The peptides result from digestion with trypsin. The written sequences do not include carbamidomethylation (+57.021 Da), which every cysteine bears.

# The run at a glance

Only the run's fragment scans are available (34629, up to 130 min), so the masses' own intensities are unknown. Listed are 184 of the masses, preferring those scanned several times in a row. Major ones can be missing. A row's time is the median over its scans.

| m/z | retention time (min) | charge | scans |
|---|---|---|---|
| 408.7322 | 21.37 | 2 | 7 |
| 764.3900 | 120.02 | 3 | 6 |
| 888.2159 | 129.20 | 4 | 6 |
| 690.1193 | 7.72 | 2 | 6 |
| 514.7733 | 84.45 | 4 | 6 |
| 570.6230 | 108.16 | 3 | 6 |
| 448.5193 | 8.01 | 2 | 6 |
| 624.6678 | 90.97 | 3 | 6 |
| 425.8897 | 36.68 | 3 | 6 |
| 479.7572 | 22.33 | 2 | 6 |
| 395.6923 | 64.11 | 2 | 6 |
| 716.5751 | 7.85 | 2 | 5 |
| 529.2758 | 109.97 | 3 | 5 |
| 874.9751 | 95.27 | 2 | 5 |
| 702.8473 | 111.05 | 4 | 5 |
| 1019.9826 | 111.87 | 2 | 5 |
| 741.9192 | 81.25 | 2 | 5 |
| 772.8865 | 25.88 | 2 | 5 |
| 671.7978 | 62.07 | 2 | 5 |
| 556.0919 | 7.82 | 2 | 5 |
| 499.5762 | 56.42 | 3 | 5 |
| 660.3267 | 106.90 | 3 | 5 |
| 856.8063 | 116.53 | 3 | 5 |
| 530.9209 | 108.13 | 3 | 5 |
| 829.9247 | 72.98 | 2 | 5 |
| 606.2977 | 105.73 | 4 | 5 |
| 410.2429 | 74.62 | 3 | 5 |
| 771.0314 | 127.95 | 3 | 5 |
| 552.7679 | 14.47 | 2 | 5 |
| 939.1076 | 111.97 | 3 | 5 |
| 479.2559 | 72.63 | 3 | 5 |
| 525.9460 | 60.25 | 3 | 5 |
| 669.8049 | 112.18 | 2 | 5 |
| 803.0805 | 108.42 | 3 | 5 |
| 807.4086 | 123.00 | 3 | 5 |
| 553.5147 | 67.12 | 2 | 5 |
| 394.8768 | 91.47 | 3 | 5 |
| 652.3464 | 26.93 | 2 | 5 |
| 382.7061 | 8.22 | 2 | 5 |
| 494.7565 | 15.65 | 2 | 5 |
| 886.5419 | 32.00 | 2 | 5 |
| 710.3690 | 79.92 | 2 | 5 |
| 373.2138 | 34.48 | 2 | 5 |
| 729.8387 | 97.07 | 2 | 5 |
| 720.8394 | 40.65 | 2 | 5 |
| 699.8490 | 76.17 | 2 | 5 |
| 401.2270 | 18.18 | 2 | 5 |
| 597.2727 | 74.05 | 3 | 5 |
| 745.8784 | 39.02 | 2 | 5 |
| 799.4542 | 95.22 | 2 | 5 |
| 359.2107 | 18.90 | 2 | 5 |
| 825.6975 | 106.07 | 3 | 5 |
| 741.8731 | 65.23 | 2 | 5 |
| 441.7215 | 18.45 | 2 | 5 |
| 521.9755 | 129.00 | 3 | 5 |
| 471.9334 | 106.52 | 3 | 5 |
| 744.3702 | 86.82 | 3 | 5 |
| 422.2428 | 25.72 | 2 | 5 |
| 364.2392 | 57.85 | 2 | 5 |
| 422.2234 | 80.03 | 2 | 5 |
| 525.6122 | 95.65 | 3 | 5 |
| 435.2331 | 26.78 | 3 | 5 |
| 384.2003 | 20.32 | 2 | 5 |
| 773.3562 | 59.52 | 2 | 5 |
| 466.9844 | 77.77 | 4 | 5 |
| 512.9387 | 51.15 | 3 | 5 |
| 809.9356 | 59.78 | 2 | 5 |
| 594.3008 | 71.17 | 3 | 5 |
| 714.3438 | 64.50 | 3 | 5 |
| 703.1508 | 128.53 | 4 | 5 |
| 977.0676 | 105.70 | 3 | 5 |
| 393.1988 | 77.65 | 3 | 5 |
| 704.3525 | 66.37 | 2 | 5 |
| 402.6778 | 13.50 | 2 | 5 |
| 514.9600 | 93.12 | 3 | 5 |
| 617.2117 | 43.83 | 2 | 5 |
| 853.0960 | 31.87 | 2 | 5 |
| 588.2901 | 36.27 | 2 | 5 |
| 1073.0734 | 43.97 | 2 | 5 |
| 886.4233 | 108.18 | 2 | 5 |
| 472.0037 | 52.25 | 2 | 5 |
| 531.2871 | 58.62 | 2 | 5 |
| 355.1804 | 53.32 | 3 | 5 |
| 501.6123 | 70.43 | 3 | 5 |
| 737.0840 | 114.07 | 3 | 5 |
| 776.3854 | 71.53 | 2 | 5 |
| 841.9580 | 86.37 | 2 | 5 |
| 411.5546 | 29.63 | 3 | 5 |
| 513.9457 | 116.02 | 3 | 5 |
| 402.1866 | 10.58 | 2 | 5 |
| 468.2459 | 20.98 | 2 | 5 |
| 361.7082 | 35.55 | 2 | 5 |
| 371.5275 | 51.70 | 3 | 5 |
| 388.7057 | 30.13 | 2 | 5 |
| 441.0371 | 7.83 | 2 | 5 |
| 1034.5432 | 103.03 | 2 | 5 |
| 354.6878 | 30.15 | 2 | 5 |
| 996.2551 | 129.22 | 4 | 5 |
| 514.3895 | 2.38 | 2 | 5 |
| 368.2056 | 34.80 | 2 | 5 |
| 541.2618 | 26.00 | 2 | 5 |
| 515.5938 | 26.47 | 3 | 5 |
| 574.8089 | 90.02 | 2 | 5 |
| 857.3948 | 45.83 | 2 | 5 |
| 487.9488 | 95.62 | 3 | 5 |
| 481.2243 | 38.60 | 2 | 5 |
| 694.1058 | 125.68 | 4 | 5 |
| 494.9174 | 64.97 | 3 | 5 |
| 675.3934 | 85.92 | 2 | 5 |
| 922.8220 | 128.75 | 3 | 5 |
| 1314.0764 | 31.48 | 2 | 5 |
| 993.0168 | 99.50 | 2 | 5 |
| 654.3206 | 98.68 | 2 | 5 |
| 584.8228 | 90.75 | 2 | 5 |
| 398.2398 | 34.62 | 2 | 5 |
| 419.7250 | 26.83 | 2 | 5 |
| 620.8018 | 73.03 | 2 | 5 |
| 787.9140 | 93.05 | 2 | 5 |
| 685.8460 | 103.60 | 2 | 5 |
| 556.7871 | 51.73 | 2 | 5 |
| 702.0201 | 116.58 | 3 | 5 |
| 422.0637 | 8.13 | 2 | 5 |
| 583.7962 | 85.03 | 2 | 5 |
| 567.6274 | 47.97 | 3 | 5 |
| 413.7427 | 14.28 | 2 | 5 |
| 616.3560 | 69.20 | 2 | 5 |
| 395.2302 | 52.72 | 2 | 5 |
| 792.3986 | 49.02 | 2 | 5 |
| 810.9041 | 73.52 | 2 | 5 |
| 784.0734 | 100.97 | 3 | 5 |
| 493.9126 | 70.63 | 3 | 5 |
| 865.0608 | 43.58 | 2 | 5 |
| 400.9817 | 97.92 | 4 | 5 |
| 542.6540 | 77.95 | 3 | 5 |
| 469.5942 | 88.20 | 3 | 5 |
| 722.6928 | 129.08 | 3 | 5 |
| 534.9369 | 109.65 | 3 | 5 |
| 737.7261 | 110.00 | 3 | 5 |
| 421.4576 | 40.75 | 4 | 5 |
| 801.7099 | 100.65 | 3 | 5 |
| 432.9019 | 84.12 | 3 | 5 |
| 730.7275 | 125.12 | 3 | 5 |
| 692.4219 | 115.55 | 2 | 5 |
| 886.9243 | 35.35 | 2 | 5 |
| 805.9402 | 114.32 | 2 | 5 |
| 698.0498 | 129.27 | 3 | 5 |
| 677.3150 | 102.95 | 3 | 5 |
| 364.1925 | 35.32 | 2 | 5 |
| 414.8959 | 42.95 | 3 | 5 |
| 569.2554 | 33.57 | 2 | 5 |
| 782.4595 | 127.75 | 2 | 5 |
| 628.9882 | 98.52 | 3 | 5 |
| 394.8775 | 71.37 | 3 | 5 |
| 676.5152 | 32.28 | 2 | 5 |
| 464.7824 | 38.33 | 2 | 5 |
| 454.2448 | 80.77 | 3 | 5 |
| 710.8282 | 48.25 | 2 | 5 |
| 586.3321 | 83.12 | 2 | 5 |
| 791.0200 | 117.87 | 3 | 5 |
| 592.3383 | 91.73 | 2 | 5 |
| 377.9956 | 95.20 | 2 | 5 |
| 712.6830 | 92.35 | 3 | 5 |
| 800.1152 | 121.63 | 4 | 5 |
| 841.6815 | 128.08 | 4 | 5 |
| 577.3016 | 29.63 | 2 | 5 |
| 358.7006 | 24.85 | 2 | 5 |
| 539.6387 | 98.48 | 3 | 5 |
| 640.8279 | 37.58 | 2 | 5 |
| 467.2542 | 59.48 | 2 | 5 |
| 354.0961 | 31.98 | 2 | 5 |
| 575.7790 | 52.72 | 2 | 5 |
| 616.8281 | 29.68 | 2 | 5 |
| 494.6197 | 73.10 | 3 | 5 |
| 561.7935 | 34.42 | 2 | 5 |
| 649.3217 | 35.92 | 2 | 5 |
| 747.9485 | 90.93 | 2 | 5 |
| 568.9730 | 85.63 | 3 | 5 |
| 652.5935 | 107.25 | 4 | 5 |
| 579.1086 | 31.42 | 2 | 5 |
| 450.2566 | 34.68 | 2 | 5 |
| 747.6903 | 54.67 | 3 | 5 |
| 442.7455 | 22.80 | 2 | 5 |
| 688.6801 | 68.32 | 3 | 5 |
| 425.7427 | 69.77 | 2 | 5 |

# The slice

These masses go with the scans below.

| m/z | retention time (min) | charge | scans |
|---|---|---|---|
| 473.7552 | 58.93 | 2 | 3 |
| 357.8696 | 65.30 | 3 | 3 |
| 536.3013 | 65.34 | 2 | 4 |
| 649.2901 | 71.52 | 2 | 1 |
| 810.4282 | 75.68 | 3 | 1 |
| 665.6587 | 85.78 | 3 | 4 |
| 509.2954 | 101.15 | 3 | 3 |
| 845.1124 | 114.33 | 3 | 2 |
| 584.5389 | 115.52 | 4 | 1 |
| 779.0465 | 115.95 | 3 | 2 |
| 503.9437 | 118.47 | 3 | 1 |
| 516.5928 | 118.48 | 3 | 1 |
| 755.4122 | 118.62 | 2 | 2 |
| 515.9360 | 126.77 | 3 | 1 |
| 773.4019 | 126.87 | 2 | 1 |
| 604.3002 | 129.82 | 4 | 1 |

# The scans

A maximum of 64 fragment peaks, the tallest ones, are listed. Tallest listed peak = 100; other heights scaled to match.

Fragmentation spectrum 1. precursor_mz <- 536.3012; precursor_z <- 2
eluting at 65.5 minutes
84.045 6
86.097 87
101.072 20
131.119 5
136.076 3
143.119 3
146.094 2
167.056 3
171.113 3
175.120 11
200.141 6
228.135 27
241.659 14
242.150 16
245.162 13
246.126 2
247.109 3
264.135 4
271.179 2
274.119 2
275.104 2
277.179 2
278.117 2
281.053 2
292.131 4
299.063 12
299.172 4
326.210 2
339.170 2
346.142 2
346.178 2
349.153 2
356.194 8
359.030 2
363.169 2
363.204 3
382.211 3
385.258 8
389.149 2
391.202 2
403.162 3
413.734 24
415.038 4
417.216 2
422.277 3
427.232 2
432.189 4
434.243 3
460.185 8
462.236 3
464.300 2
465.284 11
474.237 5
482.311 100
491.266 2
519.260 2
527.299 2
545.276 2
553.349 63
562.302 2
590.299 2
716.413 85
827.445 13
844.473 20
Top hit: GGLQYAPPIR, very strong, 99%
Peak identities: Q-NH3 immonium (84.045); L/I immonium (86.097); Q immonium (101.072); Y immonium (136.076); int. GL-CO (143.119); int. GL (171.113); y1+ (175.120); a3+ (200.141); b3+ (228.135); int. LQ (242.150); int. QY-CO (264.135); y2-NH3+ (271.179); y5++ (277.179); int. QY (292.131); int. GLQ (299.172); b4-NH3+ (339.170); b4+ (356.194); int. QYA (363.169); y3+ (385.258); int. GLQY (462.236); y4-H2O+ (464.300); y4-NH3+ (465.284); y4+ (482.311); a5+ (491.266); b5+ (519.260); parent-H2O++ (527.299); y5+ (553.349); a6+ (562.302); b6+ (590.299); y6+ (716.413); y7-NH3+ (827.445); y7+ (844.473)

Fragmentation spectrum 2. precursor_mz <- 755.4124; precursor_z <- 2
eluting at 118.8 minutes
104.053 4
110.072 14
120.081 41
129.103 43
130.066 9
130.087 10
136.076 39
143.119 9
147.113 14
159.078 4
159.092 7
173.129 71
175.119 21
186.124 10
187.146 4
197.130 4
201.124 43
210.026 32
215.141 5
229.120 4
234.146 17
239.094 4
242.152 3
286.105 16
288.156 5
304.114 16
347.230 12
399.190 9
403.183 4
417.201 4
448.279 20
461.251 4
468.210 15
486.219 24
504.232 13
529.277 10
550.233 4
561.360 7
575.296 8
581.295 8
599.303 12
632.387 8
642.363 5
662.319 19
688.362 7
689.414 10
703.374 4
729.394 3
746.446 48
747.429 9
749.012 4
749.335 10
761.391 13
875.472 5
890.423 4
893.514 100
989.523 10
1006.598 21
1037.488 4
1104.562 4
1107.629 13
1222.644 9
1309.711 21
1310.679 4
Top hit: SLSDTIFGGALTLSK, very strong, 99%
Peak identities: F immonium (120.081); y1-H2O+ (129.103); y1-NH3+ (130.087); y1+ (147.113); a2+ (173.129); int. TI-CO (187.146); int. TI-H2O (197.130); b2+ (201.124); int. TI (215.141); y2+ (234.146); int. GAL (242.152); int. SDT-H2O (286.105); b3+ (288.156); int. SDT (304.114); y3+ (347.230); b4+ (403.183); int. LSDT (417.201); y4+ (448.279); b5-H2O+ (486.219); b5+ (504.232); y5+ (561.360); b6-H2O+ (599.303); y7+ (689.414); y8+ (746.446); y9+ (893.514); y10+ (1006.598); y13+ (1309.711)

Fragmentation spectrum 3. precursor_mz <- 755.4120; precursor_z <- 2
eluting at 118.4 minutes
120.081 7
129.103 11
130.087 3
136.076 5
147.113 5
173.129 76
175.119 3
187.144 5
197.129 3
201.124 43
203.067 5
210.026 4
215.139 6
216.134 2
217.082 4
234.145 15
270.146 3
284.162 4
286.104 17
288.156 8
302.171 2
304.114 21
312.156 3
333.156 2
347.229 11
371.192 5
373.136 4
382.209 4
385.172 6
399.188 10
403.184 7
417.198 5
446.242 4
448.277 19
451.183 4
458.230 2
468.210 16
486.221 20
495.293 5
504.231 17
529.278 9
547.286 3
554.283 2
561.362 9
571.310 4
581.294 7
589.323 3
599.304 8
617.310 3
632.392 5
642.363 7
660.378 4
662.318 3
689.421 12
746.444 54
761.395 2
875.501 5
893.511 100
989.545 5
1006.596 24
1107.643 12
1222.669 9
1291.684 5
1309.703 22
Same precursor as scan 2 and at about the same time. Shared peaks include scan 2's y3+, y4+, y5+, y7+, y8+, y9+, y10+ and y13+.
Top hit: SLSDTIFGGALTLSK, very strong, 99%
Peak identities: F immonium (120.081); y1-H2O+ (129.103); y1-NH3+ (130.087); y1+ (147.113); a2+ (173.129); int. TI-CO (187.144); int. TI-H2O (197.129); b2+ (201.124); int. SD (203.067); int. TI (215.139); y2-H2O+ (216.134); int. DT (217.082); y2+ (234.145); b3-H2O+ (270.146); int. TLS-H2O (284.162); int. SDT-H2O (286.104); b3+ (288.156); int. TLS (302.171); int. SDT (304.114); int. FGGA (333.156); y3+ (347.229); b4-H2O+ (385.172); b4+ (403.184); int. LSDT (417.198); y4+ (448.277); b5-H2O+ (486.221); y10-NH3++ (495.293); b5+ (504.231); y5+ (561.362); a6+ (589.323); b6-H2O+ (599.304); b6+ (617.310); y7+ (689.421); y8+ (746.444); y9-H2O+ (875.501); y9+ (893.511); y10+ (1006.596); y11+ (1107.643); y12+ (1222.669); y13-H2O+ (1291.684); y13+ (1309.703)

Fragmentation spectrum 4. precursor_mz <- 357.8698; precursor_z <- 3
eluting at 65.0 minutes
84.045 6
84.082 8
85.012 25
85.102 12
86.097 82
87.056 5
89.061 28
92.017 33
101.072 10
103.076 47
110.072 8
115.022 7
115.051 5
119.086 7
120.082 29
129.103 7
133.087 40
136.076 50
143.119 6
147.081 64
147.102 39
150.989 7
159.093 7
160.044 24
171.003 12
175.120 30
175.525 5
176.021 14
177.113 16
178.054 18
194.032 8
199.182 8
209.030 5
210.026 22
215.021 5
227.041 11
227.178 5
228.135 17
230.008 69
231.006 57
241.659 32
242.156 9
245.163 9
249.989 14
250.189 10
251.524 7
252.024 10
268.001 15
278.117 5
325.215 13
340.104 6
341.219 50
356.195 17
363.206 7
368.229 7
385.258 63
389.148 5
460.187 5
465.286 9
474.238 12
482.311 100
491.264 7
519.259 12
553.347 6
The same neutral mass as scan 1, in a different charge state. Recurring here: that scan's b3+, b4+, b5+, y1+, y3+, y4+ and y5+.
Top hit: GGLQYAPPIR, very strong, 99%
Peak identities: Q-NH3 immonium (84.045); L/I immonium (86.097); a2+ (87.056); Q immonium (101.072); b2+ (115.051); Y immonium (136.076); y1+ (175.120); b3+ (228.135); y4++ (241.659); b4+ (356.195); y3-NH3+ (368.229); y3+ (385.258); y4-NH3+ (465.286); y4+ (482.311); a5+ (491.264); b5+ (519.259); y5+ (553.347)

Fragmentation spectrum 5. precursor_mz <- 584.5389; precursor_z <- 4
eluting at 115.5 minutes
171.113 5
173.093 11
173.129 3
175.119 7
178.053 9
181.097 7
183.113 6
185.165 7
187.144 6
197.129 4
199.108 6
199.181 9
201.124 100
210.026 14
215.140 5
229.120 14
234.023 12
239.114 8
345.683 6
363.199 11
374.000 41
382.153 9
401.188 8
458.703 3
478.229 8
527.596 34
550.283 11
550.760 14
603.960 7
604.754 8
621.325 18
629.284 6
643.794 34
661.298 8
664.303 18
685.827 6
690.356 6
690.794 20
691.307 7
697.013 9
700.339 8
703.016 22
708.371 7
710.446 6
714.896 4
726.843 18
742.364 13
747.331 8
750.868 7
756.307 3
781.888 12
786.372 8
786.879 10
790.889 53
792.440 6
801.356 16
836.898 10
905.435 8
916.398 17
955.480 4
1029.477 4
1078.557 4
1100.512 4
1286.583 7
Top hit: DLPTVHTATIGEAIDHWDTSR, very strong, 99%
Peak identities: int. IG (171.113); int. TA (173.093); y1+ (175.119); int. PT-H2O (181.097); int. TI-CO (187.144); int. TI-H2O (197.129); int. PT (199.108); a2+ (201.124); int. TI (215.140); b2+ (229.120); int. HT (239.114); y3+ (363.199); y6++ (401.188); y7++ (458.703); y4+ (478.229); y9++ (550.760); y16+++ (603.960); y11++ (643.794); y5+ (664.303); y12++ (700.339); y19+++ (703.016); y13++ (750.868); y14++ (786.372); y14++ isotope (786.879); y6+ (801.356); y15++ (836.898); y16++ (905.435); y7+ (916.398); y8+ (1029.477); y9+ (1100.512); y11+ (1286.583)

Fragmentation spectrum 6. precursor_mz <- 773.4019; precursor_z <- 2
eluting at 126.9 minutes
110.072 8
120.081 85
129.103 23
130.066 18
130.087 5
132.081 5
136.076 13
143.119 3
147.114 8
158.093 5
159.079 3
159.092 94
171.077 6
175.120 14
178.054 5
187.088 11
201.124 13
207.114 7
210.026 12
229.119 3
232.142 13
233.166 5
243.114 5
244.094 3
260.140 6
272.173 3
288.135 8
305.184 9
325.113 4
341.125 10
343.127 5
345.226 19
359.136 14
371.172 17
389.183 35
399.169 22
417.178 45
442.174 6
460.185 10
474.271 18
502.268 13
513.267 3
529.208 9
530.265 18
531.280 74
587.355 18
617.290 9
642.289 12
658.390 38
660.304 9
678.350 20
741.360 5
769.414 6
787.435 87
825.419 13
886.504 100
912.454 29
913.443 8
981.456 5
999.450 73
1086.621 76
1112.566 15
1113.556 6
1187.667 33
Top hit: GDWTSLVEALELGR, very strong, 99%
Peak identities: y1-NH3+ (158.093); W immonium (159.092); y1+ (175.120); int. SL (201.124); int. VE (229.119); y2+ (232.142); int. WT-CO (260.140); int. WT (288.135); b3-H2O+ (341.125); y3+ (345.226); b3+ (359.136); b4-H2O+ (442.174); b4+ (460.185); y4+ (474.271); b5-H2O+ (529.208); y5+ (587.355); b6-H2O+ (642.289); y6+ (658.390); b6+ (660.304); b7-H2O+ (741.360); y7+ (787.435); y8+ (886.504); y10+ (1086.621); y11+ (1187.667)
Likely also present: QASFISSFFPEGTK, 2+, precursor 773.38. Ions: y1+ (147.114); y3+ (305.184); y5+ (531.280); y6+ (678.350); y7+ (825.419); y8+ (912.454); y10+ (1112.566)

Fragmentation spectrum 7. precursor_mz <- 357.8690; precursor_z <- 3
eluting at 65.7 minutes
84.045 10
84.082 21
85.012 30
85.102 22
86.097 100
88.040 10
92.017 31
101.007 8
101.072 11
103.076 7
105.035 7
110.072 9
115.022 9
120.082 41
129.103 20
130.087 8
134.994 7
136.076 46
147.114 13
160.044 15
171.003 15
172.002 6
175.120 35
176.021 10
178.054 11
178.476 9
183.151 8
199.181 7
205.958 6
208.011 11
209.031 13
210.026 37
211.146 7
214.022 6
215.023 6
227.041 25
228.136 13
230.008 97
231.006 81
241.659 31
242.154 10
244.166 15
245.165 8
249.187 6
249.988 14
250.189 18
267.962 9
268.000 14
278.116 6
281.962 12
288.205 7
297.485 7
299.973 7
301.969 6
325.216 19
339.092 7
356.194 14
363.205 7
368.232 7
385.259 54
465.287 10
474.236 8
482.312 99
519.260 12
Same precursor as scan 4. Shared peaks include scan 4's b3+, b4+, b5+, y1+, y3+, y4+ and y4++.
Top hit: GGLQYAPPIR, very strong, 99%
Peak identities: Q-NH3 immonium (84.045); L/I immonium (86.097); Q immonium (101.072); Y immonium (136.076); y1+ (175.120); b3+ (228.136); y4++ (241.659); y2+ (288.205); b4+ (356.194); y3-NH3+ (368.232); y3+ (385.259); y4-NH3+ (465.287); y4+ (482.312); b5+ (519.260)

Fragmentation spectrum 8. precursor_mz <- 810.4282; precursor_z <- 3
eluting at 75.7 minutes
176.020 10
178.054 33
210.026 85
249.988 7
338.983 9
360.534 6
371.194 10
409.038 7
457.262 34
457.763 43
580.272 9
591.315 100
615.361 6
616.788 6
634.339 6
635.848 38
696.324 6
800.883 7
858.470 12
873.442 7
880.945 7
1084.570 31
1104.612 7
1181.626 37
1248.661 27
Top hit: LEQLGKPPAEGQPPEPAVVTSER, strong, 90%
Peak identities: b3+ (371.194); int. PPAEGQ (580.272); y5+ (591.315); y8+ (858.470); y17++ (880.945); y10+ (1084.570); y11+ (1181.626); b12+ (1248.661)

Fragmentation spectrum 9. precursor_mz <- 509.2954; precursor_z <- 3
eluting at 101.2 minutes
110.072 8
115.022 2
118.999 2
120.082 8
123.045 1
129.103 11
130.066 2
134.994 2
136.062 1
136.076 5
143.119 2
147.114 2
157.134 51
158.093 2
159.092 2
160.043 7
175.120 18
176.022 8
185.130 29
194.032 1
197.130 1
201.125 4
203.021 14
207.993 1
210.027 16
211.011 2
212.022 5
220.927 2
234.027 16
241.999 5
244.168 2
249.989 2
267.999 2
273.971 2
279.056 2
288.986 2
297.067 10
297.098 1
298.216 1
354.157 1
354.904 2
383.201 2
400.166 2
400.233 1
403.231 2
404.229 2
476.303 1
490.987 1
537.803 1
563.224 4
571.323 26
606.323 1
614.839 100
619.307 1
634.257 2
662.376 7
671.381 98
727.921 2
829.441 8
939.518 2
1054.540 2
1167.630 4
Top hit: ALLSGVRPLSELDR, very strong, 99%
Peak identities: a2+ (157.134); y1-NH3+ (158.093); y1+ (175.120); b2+ (185.130); int. LS (201.125); b3+ (298.216); int. SGVR (400.233); y3+ (403.231); y10++ (571.323); y11-NH3++ (606.323); y11++ (614.839); y5+ (619.307); y12-H2O++ (662.376); y12++ (671.381); y13++ (727.921); y7+ (829.441)

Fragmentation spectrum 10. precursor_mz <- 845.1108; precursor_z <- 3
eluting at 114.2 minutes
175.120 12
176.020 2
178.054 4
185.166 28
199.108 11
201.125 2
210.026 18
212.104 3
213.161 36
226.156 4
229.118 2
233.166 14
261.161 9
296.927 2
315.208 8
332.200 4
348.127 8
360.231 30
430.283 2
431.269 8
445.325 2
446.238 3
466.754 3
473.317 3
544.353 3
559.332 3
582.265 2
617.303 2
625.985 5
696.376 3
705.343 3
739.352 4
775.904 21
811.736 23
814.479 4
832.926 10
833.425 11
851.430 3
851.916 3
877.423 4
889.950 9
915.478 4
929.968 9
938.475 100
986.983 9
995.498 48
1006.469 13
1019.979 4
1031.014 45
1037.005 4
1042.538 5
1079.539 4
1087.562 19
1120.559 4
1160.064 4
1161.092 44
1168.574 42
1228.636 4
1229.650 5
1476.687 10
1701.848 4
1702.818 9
Top hit: IVFLANPNNPTGTYVPFEEVRR, very strong, 99%
Peak identities: y1+ (175.120); a2+ (185.166); int. PT (199.108); int. EV-CO (201.125); int. NP (212.104); b2+ (213.161); int. EV (229.118); int. FL-CO (233.166); int. FL (261.161); int. FLA (332.200); b3+ (360.231); int. VFLA (431.269); int. FLAN (446.238); y7++ (466.754); b4+ (473.317); b5+ (544.353); y4+ (559.332); y13++ (775.904); y14++ (832.926); y14++ isotope (833.425); y15++ (889.950); y7-NH3+ (915.478); y16-NH3++ (929.968); y16++ (938.475); y17-NH3++ (986.983); y17++ (995.498); y18++ (1031.014); y19++ (1087.562); y20++ (1161.092)

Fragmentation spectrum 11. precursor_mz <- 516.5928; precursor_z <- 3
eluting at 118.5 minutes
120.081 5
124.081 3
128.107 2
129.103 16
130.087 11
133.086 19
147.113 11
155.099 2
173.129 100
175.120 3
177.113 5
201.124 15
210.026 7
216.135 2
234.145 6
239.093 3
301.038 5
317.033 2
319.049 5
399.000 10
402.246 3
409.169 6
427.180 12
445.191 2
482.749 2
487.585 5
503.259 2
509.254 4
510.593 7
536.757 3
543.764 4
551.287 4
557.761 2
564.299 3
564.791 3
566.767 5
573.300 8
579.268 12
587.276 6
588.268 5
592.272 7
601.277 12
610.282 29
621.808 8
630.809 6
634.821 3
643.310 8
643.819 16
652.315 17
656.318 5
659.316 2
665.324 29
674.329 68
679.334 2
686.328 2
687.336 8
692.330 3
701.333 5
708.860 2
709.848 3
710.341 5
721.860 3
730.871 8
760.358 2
Top hit: SLSDTIFGGALTLSK, carrying a calcium ion in place of two protons (+37.947 Da) at an undetermined site, very weak, 25%; else something unlisted, moderate, 75%
Peak identities: F immonium (120.081); y1-H2O+ (129.103); y1-NH3+ (130.087); y1+ (147.113); a2+ (173.129); b2+ (201.124); y2-H2O+ (216.135); y2+ (234.145); y14+++ (487.585); parent-H2O+++ (510.593); y12-H2O++ (621.808); y12++ (630.809); y13-H2O++ (665.324); y13++ (674.329); y14-H2O++ (721.860); y14++ (730.871)

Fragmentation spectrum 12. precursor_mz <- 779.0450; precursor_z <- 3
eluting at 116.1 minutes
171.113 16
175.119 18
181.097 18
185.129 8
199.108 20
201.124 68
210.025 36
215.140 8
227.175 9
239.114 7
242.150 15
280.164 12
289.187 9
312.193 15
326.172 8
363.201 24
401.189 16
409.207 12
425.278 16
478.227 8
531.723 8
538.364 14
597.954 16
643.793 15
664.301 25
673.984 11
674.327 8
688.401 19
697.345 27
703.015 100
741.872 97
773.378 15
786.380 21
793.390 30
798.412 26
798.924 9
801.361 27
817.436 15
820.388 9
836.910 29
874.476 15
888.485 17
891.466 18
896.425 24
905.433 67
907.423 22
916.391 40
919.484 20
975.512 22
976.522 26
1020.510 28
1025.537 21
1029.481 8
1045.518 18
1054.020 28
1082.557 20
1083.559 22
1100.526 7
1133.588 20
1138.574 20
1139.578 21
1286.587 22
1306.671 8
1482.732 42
The same neutral mass as scan 5, at another charge. Shared peaks include scan 5's y8+, y9+, y11+, y11++, y14++, y15++, y16++ and y19+++.
Top hit: DLPTVHTATIGEAIDHWDTSR, very strong, 99%
Peak identities: y1+ (175.119); a2+ (201.124); int. LPT (312.193); b3+ (326.172); y3+ (363.201); y6++ (401.189); b4-H2O+ (409.207); y4+ (478.227); y11++ (643.793); y5+ (664.301); y19+++ (703.015); parent-NH3+++ (773.378); y14++ (786.380); y6+ (801.361); b8-H2O+ (817.436); y15++ (836.910); y16-H2O++ (896.425); y16++ (905.433); y7+ (916.391); y8+ (1029.481); y19-NH3++ (1045.518); y19++ (1054.020); y9+ (1100.526); y11+ (1286.587); b13+ (1306.671)

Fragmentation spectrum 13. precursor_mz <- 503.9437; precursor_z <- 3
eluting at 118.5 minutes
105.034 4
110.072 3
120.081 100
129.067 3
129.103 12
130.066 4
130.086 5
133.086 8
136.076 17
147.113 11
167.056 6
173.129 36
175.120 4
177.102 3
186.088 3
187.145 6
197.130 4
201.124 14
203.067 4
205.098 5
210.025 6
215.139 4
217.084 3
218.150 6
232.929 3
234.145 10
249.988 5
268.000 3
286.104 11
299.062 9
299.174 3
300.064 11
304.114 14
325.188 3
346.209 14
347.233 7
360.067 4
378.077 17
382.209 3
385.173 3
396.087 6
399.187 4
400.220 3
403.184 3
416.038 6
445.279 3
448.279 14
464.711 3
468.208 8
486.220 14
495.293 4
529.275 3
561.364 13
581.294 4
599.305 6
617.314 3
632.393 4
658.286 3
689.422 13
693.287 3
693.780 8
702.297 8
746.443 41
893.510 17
The same neutral mass as scan 3, in a different charge state and at about the same time. Recurring here: scan 3's y1+, y2+, y3+, y4+, y5+, y7+, y8+ and y9+.
Top hit: SLSDTIFGGALTLSK, very strong, 99%
Peak identities: F immonium (120.081); int. GA (129.067); y1-H2O+ (129.103); y1-NH3+ (130.086); y1+ (147.113); a2+ (173.129); int. FG-CO (177.102); int. GGA (186.088); int. TI-CO (187.145); int. TI-H2O (197.130); b2+ (201.124); int. SD (203.067); int. FG (205.098); int. TI (215.139); int. DT (217.084); y2+ (234.145); int. SDT-H2O (286.104); int. GGAL (299.174); int. SDT (304.114); y3+ (347.233); b4-H2O+ (385.173); b4+ (403.184); y4+ (448.279); b5-H2O+ (486.220); y10-NH3++ (495.293); y5+ (561.364); b6-H2O+ (599.305); b6+ (617.314); y6+ (632.393); y7+ (689.422); y8+ (746.443); y9+ (893.510)

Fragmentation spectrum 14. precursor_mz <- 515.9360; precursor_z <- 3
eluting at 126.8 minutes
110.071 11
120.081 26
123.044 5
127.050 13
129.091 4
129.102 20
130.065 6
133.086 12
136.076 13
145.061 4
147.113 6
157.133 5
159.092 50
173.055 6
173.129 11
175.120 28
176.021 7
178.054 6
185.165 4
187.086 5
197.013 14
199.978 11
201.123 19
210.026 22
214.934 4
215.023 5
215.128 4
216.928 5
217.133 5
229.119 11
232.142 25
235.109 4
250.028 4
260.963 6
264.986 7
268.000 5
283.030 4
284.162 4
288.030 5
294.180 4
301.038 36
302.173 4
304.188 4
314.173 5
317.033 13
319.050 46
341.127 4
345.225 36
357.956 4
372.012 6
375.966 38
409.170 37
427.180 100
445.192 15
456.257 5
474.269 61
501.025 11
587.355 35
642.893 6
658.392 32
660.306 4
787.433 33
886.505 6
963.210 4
The same neutral mass as scan 6, at another charge and at about the same time. Recurring here: scan 6's y1+, y2+, y3+, y4+, y5+, y6+, y7+ and y8+.
Top hit: GDWTSLVEALELGR, very strong, 99%
Peak identities: a2+ (145.061); W immonium (159.092); b2+ (173.055); y1+ (175.120); y2+ (232.142); int. TSL-H2O (284.162); y5++ (294.180); int. TSL (302.173); int. EAL (314.173); b3-H2O+ (341.127); y3+ (345.225); y4-H2O+ (456.257); y4+ (474.269); y5+ (587.355); y6+ (658.392); b6+ (660.306); y7+ (787.433); y8+ (886.505)

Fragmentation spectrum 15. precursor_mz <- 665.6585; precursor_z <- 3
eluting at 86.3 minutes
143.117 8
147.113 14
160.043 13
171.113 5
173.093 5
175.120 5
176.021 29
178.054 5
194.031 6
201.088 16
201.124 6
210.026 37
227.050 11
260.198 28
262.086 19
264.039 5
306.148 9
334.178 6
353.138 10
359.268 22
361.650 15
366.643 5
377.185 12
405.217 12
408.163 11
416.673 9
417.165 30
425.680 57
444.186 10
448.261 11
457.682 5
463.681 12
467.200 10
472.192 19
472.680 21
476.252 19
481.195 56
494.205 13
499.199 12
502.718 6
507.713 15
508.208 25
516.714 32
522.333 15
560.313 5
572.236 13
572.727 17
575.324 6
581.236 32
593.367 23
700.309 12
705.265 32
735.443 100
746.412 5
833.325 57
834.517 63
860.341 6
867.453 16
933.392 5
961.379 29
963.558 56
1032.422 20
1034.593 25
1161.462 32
Top hit: TCGRDDQQAEVAAAYVLK, very strong, 99%
Peak identities: int. VA-CO (143.117); y1+ (147.113); int. VA (171.113); int. AE-CO (173.093); int. AE (201.088); y2+ (260.198); b2+ (262.086); int. AAY (306.148); int. AYV (334.178); b6++ (353.138); y3+ (359.268); int. AAAY (377.185); int. AAYV (405.217); b7-H2O++ (408.163); b7++ (417.165); int. GRDD (444.186); b8-H2O++ (472.192); b8-NH3++ (472.680); b8++ (481.195); b9-H2O++ (507.713); b9-NH3++ (508.208); b9++ (516.714); y4+ (522.333); b10-H2O++ (572.236); b10-NH3++ (572.727); b10++ (581.236); y5+ (593.367); b6+ (705.265); y7+ (735.443); b7+ (833.325); y8+ (834.517); y16++ (867.453); a8+ (933.392); b8+ (961.379); y9+ (963.558); b9+ (1032.422); y10+ (1034.593); b10+ (1161.462)

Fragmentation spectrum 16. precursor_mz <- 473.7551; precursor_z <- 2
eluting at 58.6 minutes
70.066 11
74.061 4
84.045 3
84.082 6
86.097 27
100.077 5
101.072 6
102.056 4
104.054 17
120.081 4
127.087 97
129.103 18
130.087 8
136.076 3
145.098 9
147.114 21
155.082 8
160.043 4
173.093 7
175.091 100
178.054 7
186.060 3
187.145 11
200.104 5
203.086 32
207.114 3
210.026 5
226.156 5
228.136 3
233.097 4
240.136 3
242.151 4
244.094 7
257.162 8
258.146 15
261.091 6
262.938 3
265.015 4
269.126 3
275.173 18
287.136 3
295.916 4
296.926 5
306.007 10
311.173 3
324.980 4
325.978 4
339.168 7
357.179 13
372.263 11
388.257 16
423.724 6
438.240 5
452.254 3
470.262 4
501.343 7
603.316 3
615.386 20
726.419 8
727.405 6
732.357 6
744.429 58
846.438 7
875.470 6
Top hit: AMENLLQK, very strong, 99%
Peak identities: E-H2O immonium (84.045); K-NH3 immonium (84.082); L/I immonium (86.097); Q immonium (101.072); E immonium (102.056); M immonium (104.054); y1-H2O+ (129.103); y1-NH3+ (130.087); y1+ (147.114); a2+ (175.091); b2+ (203.086); int. NL (228.136); int. ME-CO (233.097); int. LQ (242.151); int. EN (244.094); y2-H2O+ (257.162); y2-NH3+ (258.146); int. ME (261.091); y2+ (275.173); int. ENL-H2O (339.168); int. ENL (357.179); y3+ (388.257); y7++ (438.240); int. ENLL (470.262); y4+ (501.343); y5+ (615.386); y6-H2O+ (726.419); y6-NH3+ (727.405); y6+ (744.429); y7+ (875.470)

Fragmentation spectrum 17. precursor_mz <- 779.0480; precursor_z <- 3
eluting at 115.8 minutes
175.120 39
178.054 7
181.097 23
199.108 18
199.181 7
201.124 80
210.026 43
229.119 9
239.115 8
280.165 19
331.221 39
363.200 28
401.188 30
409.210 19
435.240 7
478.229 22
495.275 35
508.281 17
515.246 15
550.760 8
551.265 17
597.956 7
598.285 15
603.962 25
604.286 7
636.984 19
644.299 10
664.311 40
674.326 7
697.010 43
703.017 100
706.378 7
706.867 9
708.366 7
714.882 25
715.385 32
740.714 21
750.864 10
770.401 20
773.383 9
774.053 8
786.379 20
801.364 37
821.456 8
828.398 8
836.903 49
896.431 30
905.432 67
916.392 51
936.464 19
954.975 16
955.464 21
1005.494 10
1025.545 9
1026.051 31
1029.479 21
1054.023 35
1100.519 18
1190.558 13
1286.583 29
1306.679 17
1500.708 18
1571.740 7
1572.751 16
Same neutral mass as scan 5, in a different charge state and at about the same time. The peaks in common include that scan's y9+, y9++, y11+, y13++, y14++, y15++, y16++ and y19+++.
Top hit: DLPTVHTATIGEAIDHWDTSR, very strong, 99%
Peak identities: y1+ (175.120); int. PT-H2O (181.097); int. PT (199.108); a2+ (201.124); b2+ (229.119); int. HT (239.115); y3+ (363.200); y6++ (401.188); b4-H2O+ (409.210); int. PTVH (435.240); y4+ (478.229); b5-H2O+ (508.281); y8++ (515.246); y9++ (550.760); y5+ (664.311); y19+++ (703.017); y20+++ (740.714); y13++ (750.864); parent-NH3+++ (773.383); y14++ (786.379); y6+ (801.364); y15-NH3++ (828.398); y15++ (836.903); y16-H2O++ (896.431); y16++ (905.432); y7+ (916.392); y17++ (954.975); y18++ (1005.494); y8+ (1029.479); y19++ (1054.023); y9+ (1100.519); y11+ (1286.583); b13+ (1306.679); y13+ (1500.708); y14+ (1571.740)

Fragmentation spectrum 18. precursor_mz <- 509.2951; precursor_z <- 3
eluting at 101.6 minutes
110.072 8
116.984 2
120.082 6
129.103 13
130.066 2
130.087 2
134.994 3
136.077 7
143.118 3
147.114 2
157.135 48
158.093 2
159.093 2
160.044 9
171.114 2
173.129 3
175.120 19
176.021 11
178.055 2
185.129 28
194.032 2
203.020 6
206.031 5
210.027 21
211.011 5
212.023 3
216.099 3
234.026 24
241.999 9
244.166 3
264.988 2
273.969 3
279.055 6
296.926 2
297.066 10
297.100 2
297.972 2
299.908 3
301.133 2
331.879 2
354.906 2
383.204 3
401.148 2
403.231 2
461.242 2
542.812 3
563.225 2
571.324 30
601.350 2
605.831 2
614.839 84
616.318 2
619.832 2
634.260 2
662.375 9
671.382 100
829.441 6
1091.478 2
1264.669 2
The same precursor as scan 9 and at about the same time. Shared peaks include scan 9's b2+, y1+, y3+, y7+, y10++, y11++ and y12++.
Top hit: ALLSGVRPLSELDR, very strong, 99%
Peak identities: a2+ (157.135); y1-NH3+ (158.093); y1+ (175.120); b2+ (185.129); y3+ (403.231); y9++ (542.812); y10++ (571.324); y11-H2O++ (605.831); y11++ (614.839); y12-H2O++ (662.375); y12++ (671.382); y7+ (829.441)

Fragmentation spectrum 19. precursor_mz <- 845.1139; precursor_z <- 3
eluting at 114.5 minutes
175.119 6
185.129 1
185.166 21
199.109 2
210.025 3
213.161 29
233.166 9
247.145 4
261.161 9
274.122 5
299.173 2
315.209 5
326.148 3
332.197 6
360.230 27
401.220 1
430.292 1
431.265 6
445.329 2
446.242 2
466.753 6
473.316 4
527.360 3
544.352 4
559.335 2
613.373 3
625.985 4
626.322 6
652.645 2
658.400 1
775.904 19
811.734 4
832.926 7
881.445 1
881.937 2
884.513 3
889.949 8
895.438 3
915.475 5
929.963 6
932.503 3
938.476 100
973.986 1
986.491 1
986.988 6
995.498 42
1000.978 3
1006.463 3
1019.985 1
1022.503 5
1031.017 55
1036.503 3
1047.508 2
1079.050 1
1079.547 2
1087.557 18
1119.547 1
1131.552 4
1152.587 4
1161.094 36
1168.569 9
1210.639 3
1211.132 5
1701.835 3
Same precursor as scan 10 and at about the same time. Shared peaks include scan 10's y13++, y14++, y15++, y16++, y17++, y18++, y19++ and y20++.
Top hit: IVFLANPNNPTGTYVPFEEVRR, very strong, 99%
Peak identities: y1+ (175.119); int. LA (185.129); a2+ (185.166); int. PT (199.109); b2+ (213.161); int. FL-CO (233.166); int. VF (247.145); int. FL (261.161); int. LAN (299.173); int. NPN (326.148); int. FLA (332.197); b3+ (360.230); y3+ (430.292); int. VFLA (431.265); int. FLAN (446.242); y7++ (466.753); b4+ (473.316); b5+ (544.352); y4+ (559.335); b6+ (658.400); y13++ (775.904); y14++ (832.926); y15-NH3++ (881.445); y15++ (889.949); y7-NH3+ (915.475); y16-NH3++ (929.963); y7+ (932.503); y16++ (938.476); y17-H2O++ (986.491); y17-NH3++ (986.988); y17++ (995.498); y18-NH3++ (1022.503); y18++ (1031.017); y19-NH3++ (1079.050); y19-NH3++ isotope (1079.547); y19++ (1087.557); y20-NH3++ (1152.587); y20++ (1161.094); y21++ (1210.639); y21++ isotope (1211.132)

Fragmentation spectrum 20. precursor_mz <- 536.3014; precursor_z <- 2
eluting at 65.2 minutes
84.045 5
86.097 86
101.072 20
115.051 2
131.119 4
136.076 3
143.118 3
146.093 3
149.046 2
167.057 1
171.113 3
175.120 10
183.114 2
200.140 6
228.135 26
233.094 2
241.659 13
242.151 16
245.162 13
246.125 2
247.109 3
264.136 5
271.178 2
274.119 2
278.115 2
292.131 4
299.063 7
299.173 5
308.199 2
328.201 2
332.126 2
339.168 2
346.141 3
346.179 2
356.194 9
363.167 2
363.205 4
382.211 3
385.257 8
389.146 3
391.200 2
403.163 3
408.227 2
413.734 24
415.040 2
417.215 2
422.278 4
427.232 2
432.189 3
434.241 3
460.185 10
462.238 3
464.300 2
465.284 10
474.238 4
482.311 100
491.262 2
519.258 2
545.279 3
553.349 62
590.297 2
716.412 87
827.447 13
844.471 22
Same precursor as scan 1 and at about the same time. Shared peaks include scan 1's b5+, b6+, y1+, y3+, y4+, y5+, y6+ and y7+.
Top hit: GGLQYAPPIR, very strong, 99%
Peak identities: Q-NH3 immonium (84.045); L/I immonium (86.097); Q immonium (101.072); b2+ (115.051); Y immonium (136.076); int. GL-CO (143.118); int. GL (171.113); y1+ (175.120); a3+ (200.140); b3+ (228.135); int. LQ (242.151); int. QY-CO (264.136); y2-NH3+ (271.178); int. QY (292.131); int. GLQ (299.173); int. PPI (308.199); a4+ (328.201); b4-NH3+ (339.168); b4+ (356.194); int. QYA (363.167); y3+ (385.257); int. GLQY (462.238); y4-H2O+ (464.300); y4-NH3+ (465.284); y4+ (482.311); a5+ (491.262); b5+ (519.258); y5+ (553.349); b6+ (590.297); y6+ (716.412); y7-NH3+ (827.447); y7+ (844.471)

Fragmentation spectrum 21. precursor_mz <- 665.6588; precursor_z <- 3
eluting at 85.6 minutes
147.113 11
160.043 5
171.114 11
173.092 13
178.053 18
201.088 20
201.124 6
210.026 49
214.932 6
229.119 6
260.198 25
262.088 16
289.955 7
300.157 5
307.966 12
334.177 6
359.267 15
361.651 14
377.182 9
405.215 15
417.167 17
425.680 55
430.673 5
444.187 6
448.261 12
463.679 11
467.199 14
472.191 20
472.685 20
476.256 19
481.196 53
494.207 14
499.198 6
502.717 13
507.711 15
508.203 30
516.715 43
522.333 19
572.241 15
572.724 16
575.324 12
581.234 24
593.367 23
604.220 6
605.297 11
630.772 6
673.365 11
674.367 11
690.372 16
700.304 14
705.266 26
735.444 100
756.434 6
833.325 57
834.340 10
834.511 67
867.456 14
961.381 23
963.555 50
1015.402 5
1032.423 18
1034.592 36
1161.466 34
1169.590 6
Same precursor as scan 15. Recurring here: scan 15's y3+, y4+, y5+, y7+, y8+, y9+, y10+ and y16++.
Top hit: TCGRDDQQAEVAAAYVLK, very strong, 99%
Peak identities: y1+ (147.113); int. VA (171.114); int. AE-CO (173.092); int. AE (201.088); int. EV-CO (201.124); int. EV (229.119); y2+ (260.198); b2+ (262.088); int. AEV (300.157); int. AYV (334.177); y3+ (359.267); int. AAAY (377.182); int. AAYV (405.215); b7++ (417.167); int. GRDD (444.187); b8-H2O++ (472.191); b8-NH3++ (472.685); b8++ (481.196); b9-H2O++ (507.711); b9-NH3++ (508.203); b9++ (516.715); y4+ (522.333); b10-NH3++ (572.724); b10++ (581.234); y5+ (593.367); b11++ (630.772); b6+ (705.266); y7+ (735.444); b7+ (833.325); y8+ (834.511); y16++ (867.456); b8+ (961.381); y9+ (963.555); b9-NH3+ (1015.402); b9+ (1032.423); y10+ (1034.592); b10+ (1161.466)

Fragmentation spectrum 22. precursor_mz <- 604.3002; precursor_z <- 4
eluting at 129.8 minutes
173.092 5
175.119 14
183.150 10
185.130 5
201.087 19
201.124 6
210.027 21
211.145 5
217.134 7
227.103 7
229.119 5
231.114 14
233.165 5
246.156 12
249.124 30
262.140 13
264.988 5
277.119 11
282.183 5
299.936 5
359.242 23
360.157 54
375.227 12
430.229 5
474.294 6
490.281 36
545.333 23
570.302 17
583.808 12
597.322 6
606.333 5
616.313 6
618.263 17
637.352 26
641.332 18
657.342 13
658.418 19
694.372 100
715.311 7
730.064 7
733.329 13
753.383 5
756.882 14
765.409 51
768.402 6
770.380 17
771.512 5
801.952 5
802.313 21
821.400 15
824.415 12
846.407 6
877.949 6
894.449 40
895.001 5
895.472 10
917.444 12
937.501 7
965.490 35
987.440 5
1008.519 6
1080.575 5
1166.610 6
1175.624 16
Top hit: SGQHDYNLALFSAAIAHWGPEK isolated at M+2, strong, 90%
Peak identities: y4+ (430.229); y11++ (583.808); y5+ (616.313); y12++ (657.342); y6+ (753.383); b7+ (802.313); b16-H2O++ (821.400); y7+ (824.415); y8+ (937.501); y9+ (1008.519); y11+ (1166.610)

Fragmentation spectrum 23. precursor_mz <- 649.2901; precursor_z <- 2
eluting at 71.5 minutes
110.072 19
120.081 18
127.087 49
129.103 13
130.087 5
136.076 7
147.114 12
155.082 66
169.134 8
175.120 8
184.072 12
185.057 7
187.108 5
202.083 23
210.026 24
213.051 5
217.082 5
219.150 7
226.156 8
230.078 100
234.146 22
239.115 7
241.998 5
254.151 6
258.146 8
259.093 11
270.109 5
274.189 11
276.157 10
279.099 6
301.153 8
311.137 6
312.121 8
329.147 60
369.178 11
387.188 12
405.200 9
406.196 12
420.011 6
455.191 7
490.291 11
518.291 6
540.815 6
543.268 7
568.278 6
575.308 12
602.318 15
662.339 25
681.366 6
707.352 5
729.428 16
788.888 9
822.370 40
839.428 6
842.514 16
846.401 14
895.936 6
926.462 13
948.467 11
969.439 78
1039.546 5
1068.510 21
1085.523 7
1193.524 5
Top hit: NDVFCSGLEEK, moderate, 75%; else NDVFCSGIEEK, very weak, 20%
The sequence fits with Ile and with Leu.
Peak identities, taking the likeliest candidate: F immonium (120.081); y1-H2O+ (129.103); y1-NH3+ (130.087); y1+ (147.114); a2+ (202.083); b2-NH3+ (213.051); b2+ (230.078); y2-H2O+ (258.146); int. EE (259.093); y2+ (276.157); a3+ (301.153); b3-H2O+ (311.137); b3-NH3+ (312.121); b3+ (329.147); y3-H2O+ (387.188); y3+ (405.200); y5+ (575.308); y6+ (662.339); y7+ (822.370); y8+ (969.439); y9+ (1068.510)
Likely also present: GPVDYINTHGTSTPVGDSK, 3+, precursor 648.98. Ions: b2+ (155.082); y2+ (234.146); b3+ (254.151); b4+ (369.178); y4+ (406.196); y6+ (602.318); y10+ (948.467); y11+ (1085.523)

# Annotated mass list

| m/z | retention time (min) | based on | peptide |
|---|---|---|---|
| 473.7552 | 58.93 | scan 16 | AMENLLQK |
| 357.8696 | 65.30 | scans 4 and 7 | GGLQYAPPIR |
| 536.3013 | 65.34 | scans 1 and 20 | GGLQYAPPIR |
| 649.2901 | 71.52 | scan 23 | NDVFCSGLEEK (I or L uncertain) |
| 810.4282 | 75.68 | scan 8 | LEQLGKPPAEGQPPEPAVVTSER |
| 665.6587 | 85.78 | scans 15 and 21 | TCGRDDQQAEVAAAYVLK |
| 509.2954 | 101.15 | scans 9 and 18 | ALLSGVRPLSELDR |
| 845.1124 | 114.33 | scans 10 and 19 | IVFLANPNNPTGTYVPFEEVRR |
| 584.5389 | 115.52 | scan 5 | DLPTVHTATIGEAIDHWDTSR |
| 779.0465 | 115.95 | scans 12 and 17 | DLPTVHTATIGEAIDHWDTSR |
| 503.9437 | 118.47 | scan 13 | SLSDTIFGGALTLSK |
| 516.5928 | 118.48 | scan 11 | SLSDTIFGGALTLSK with a calcium ion in place of two protons (+37.947 Da); the site is not settled (only a guess) |
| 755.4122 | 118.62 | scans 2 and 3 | SLSDTIFGGALTLSK |
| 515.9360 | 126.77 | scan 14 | GDWTSLVEALELGR |
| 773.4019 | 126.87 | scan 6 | GDWTSLVEALELGR |
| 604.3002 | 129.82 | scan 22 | SGQHDYNLALFSAAIAHWGPEK isolated at M+2 |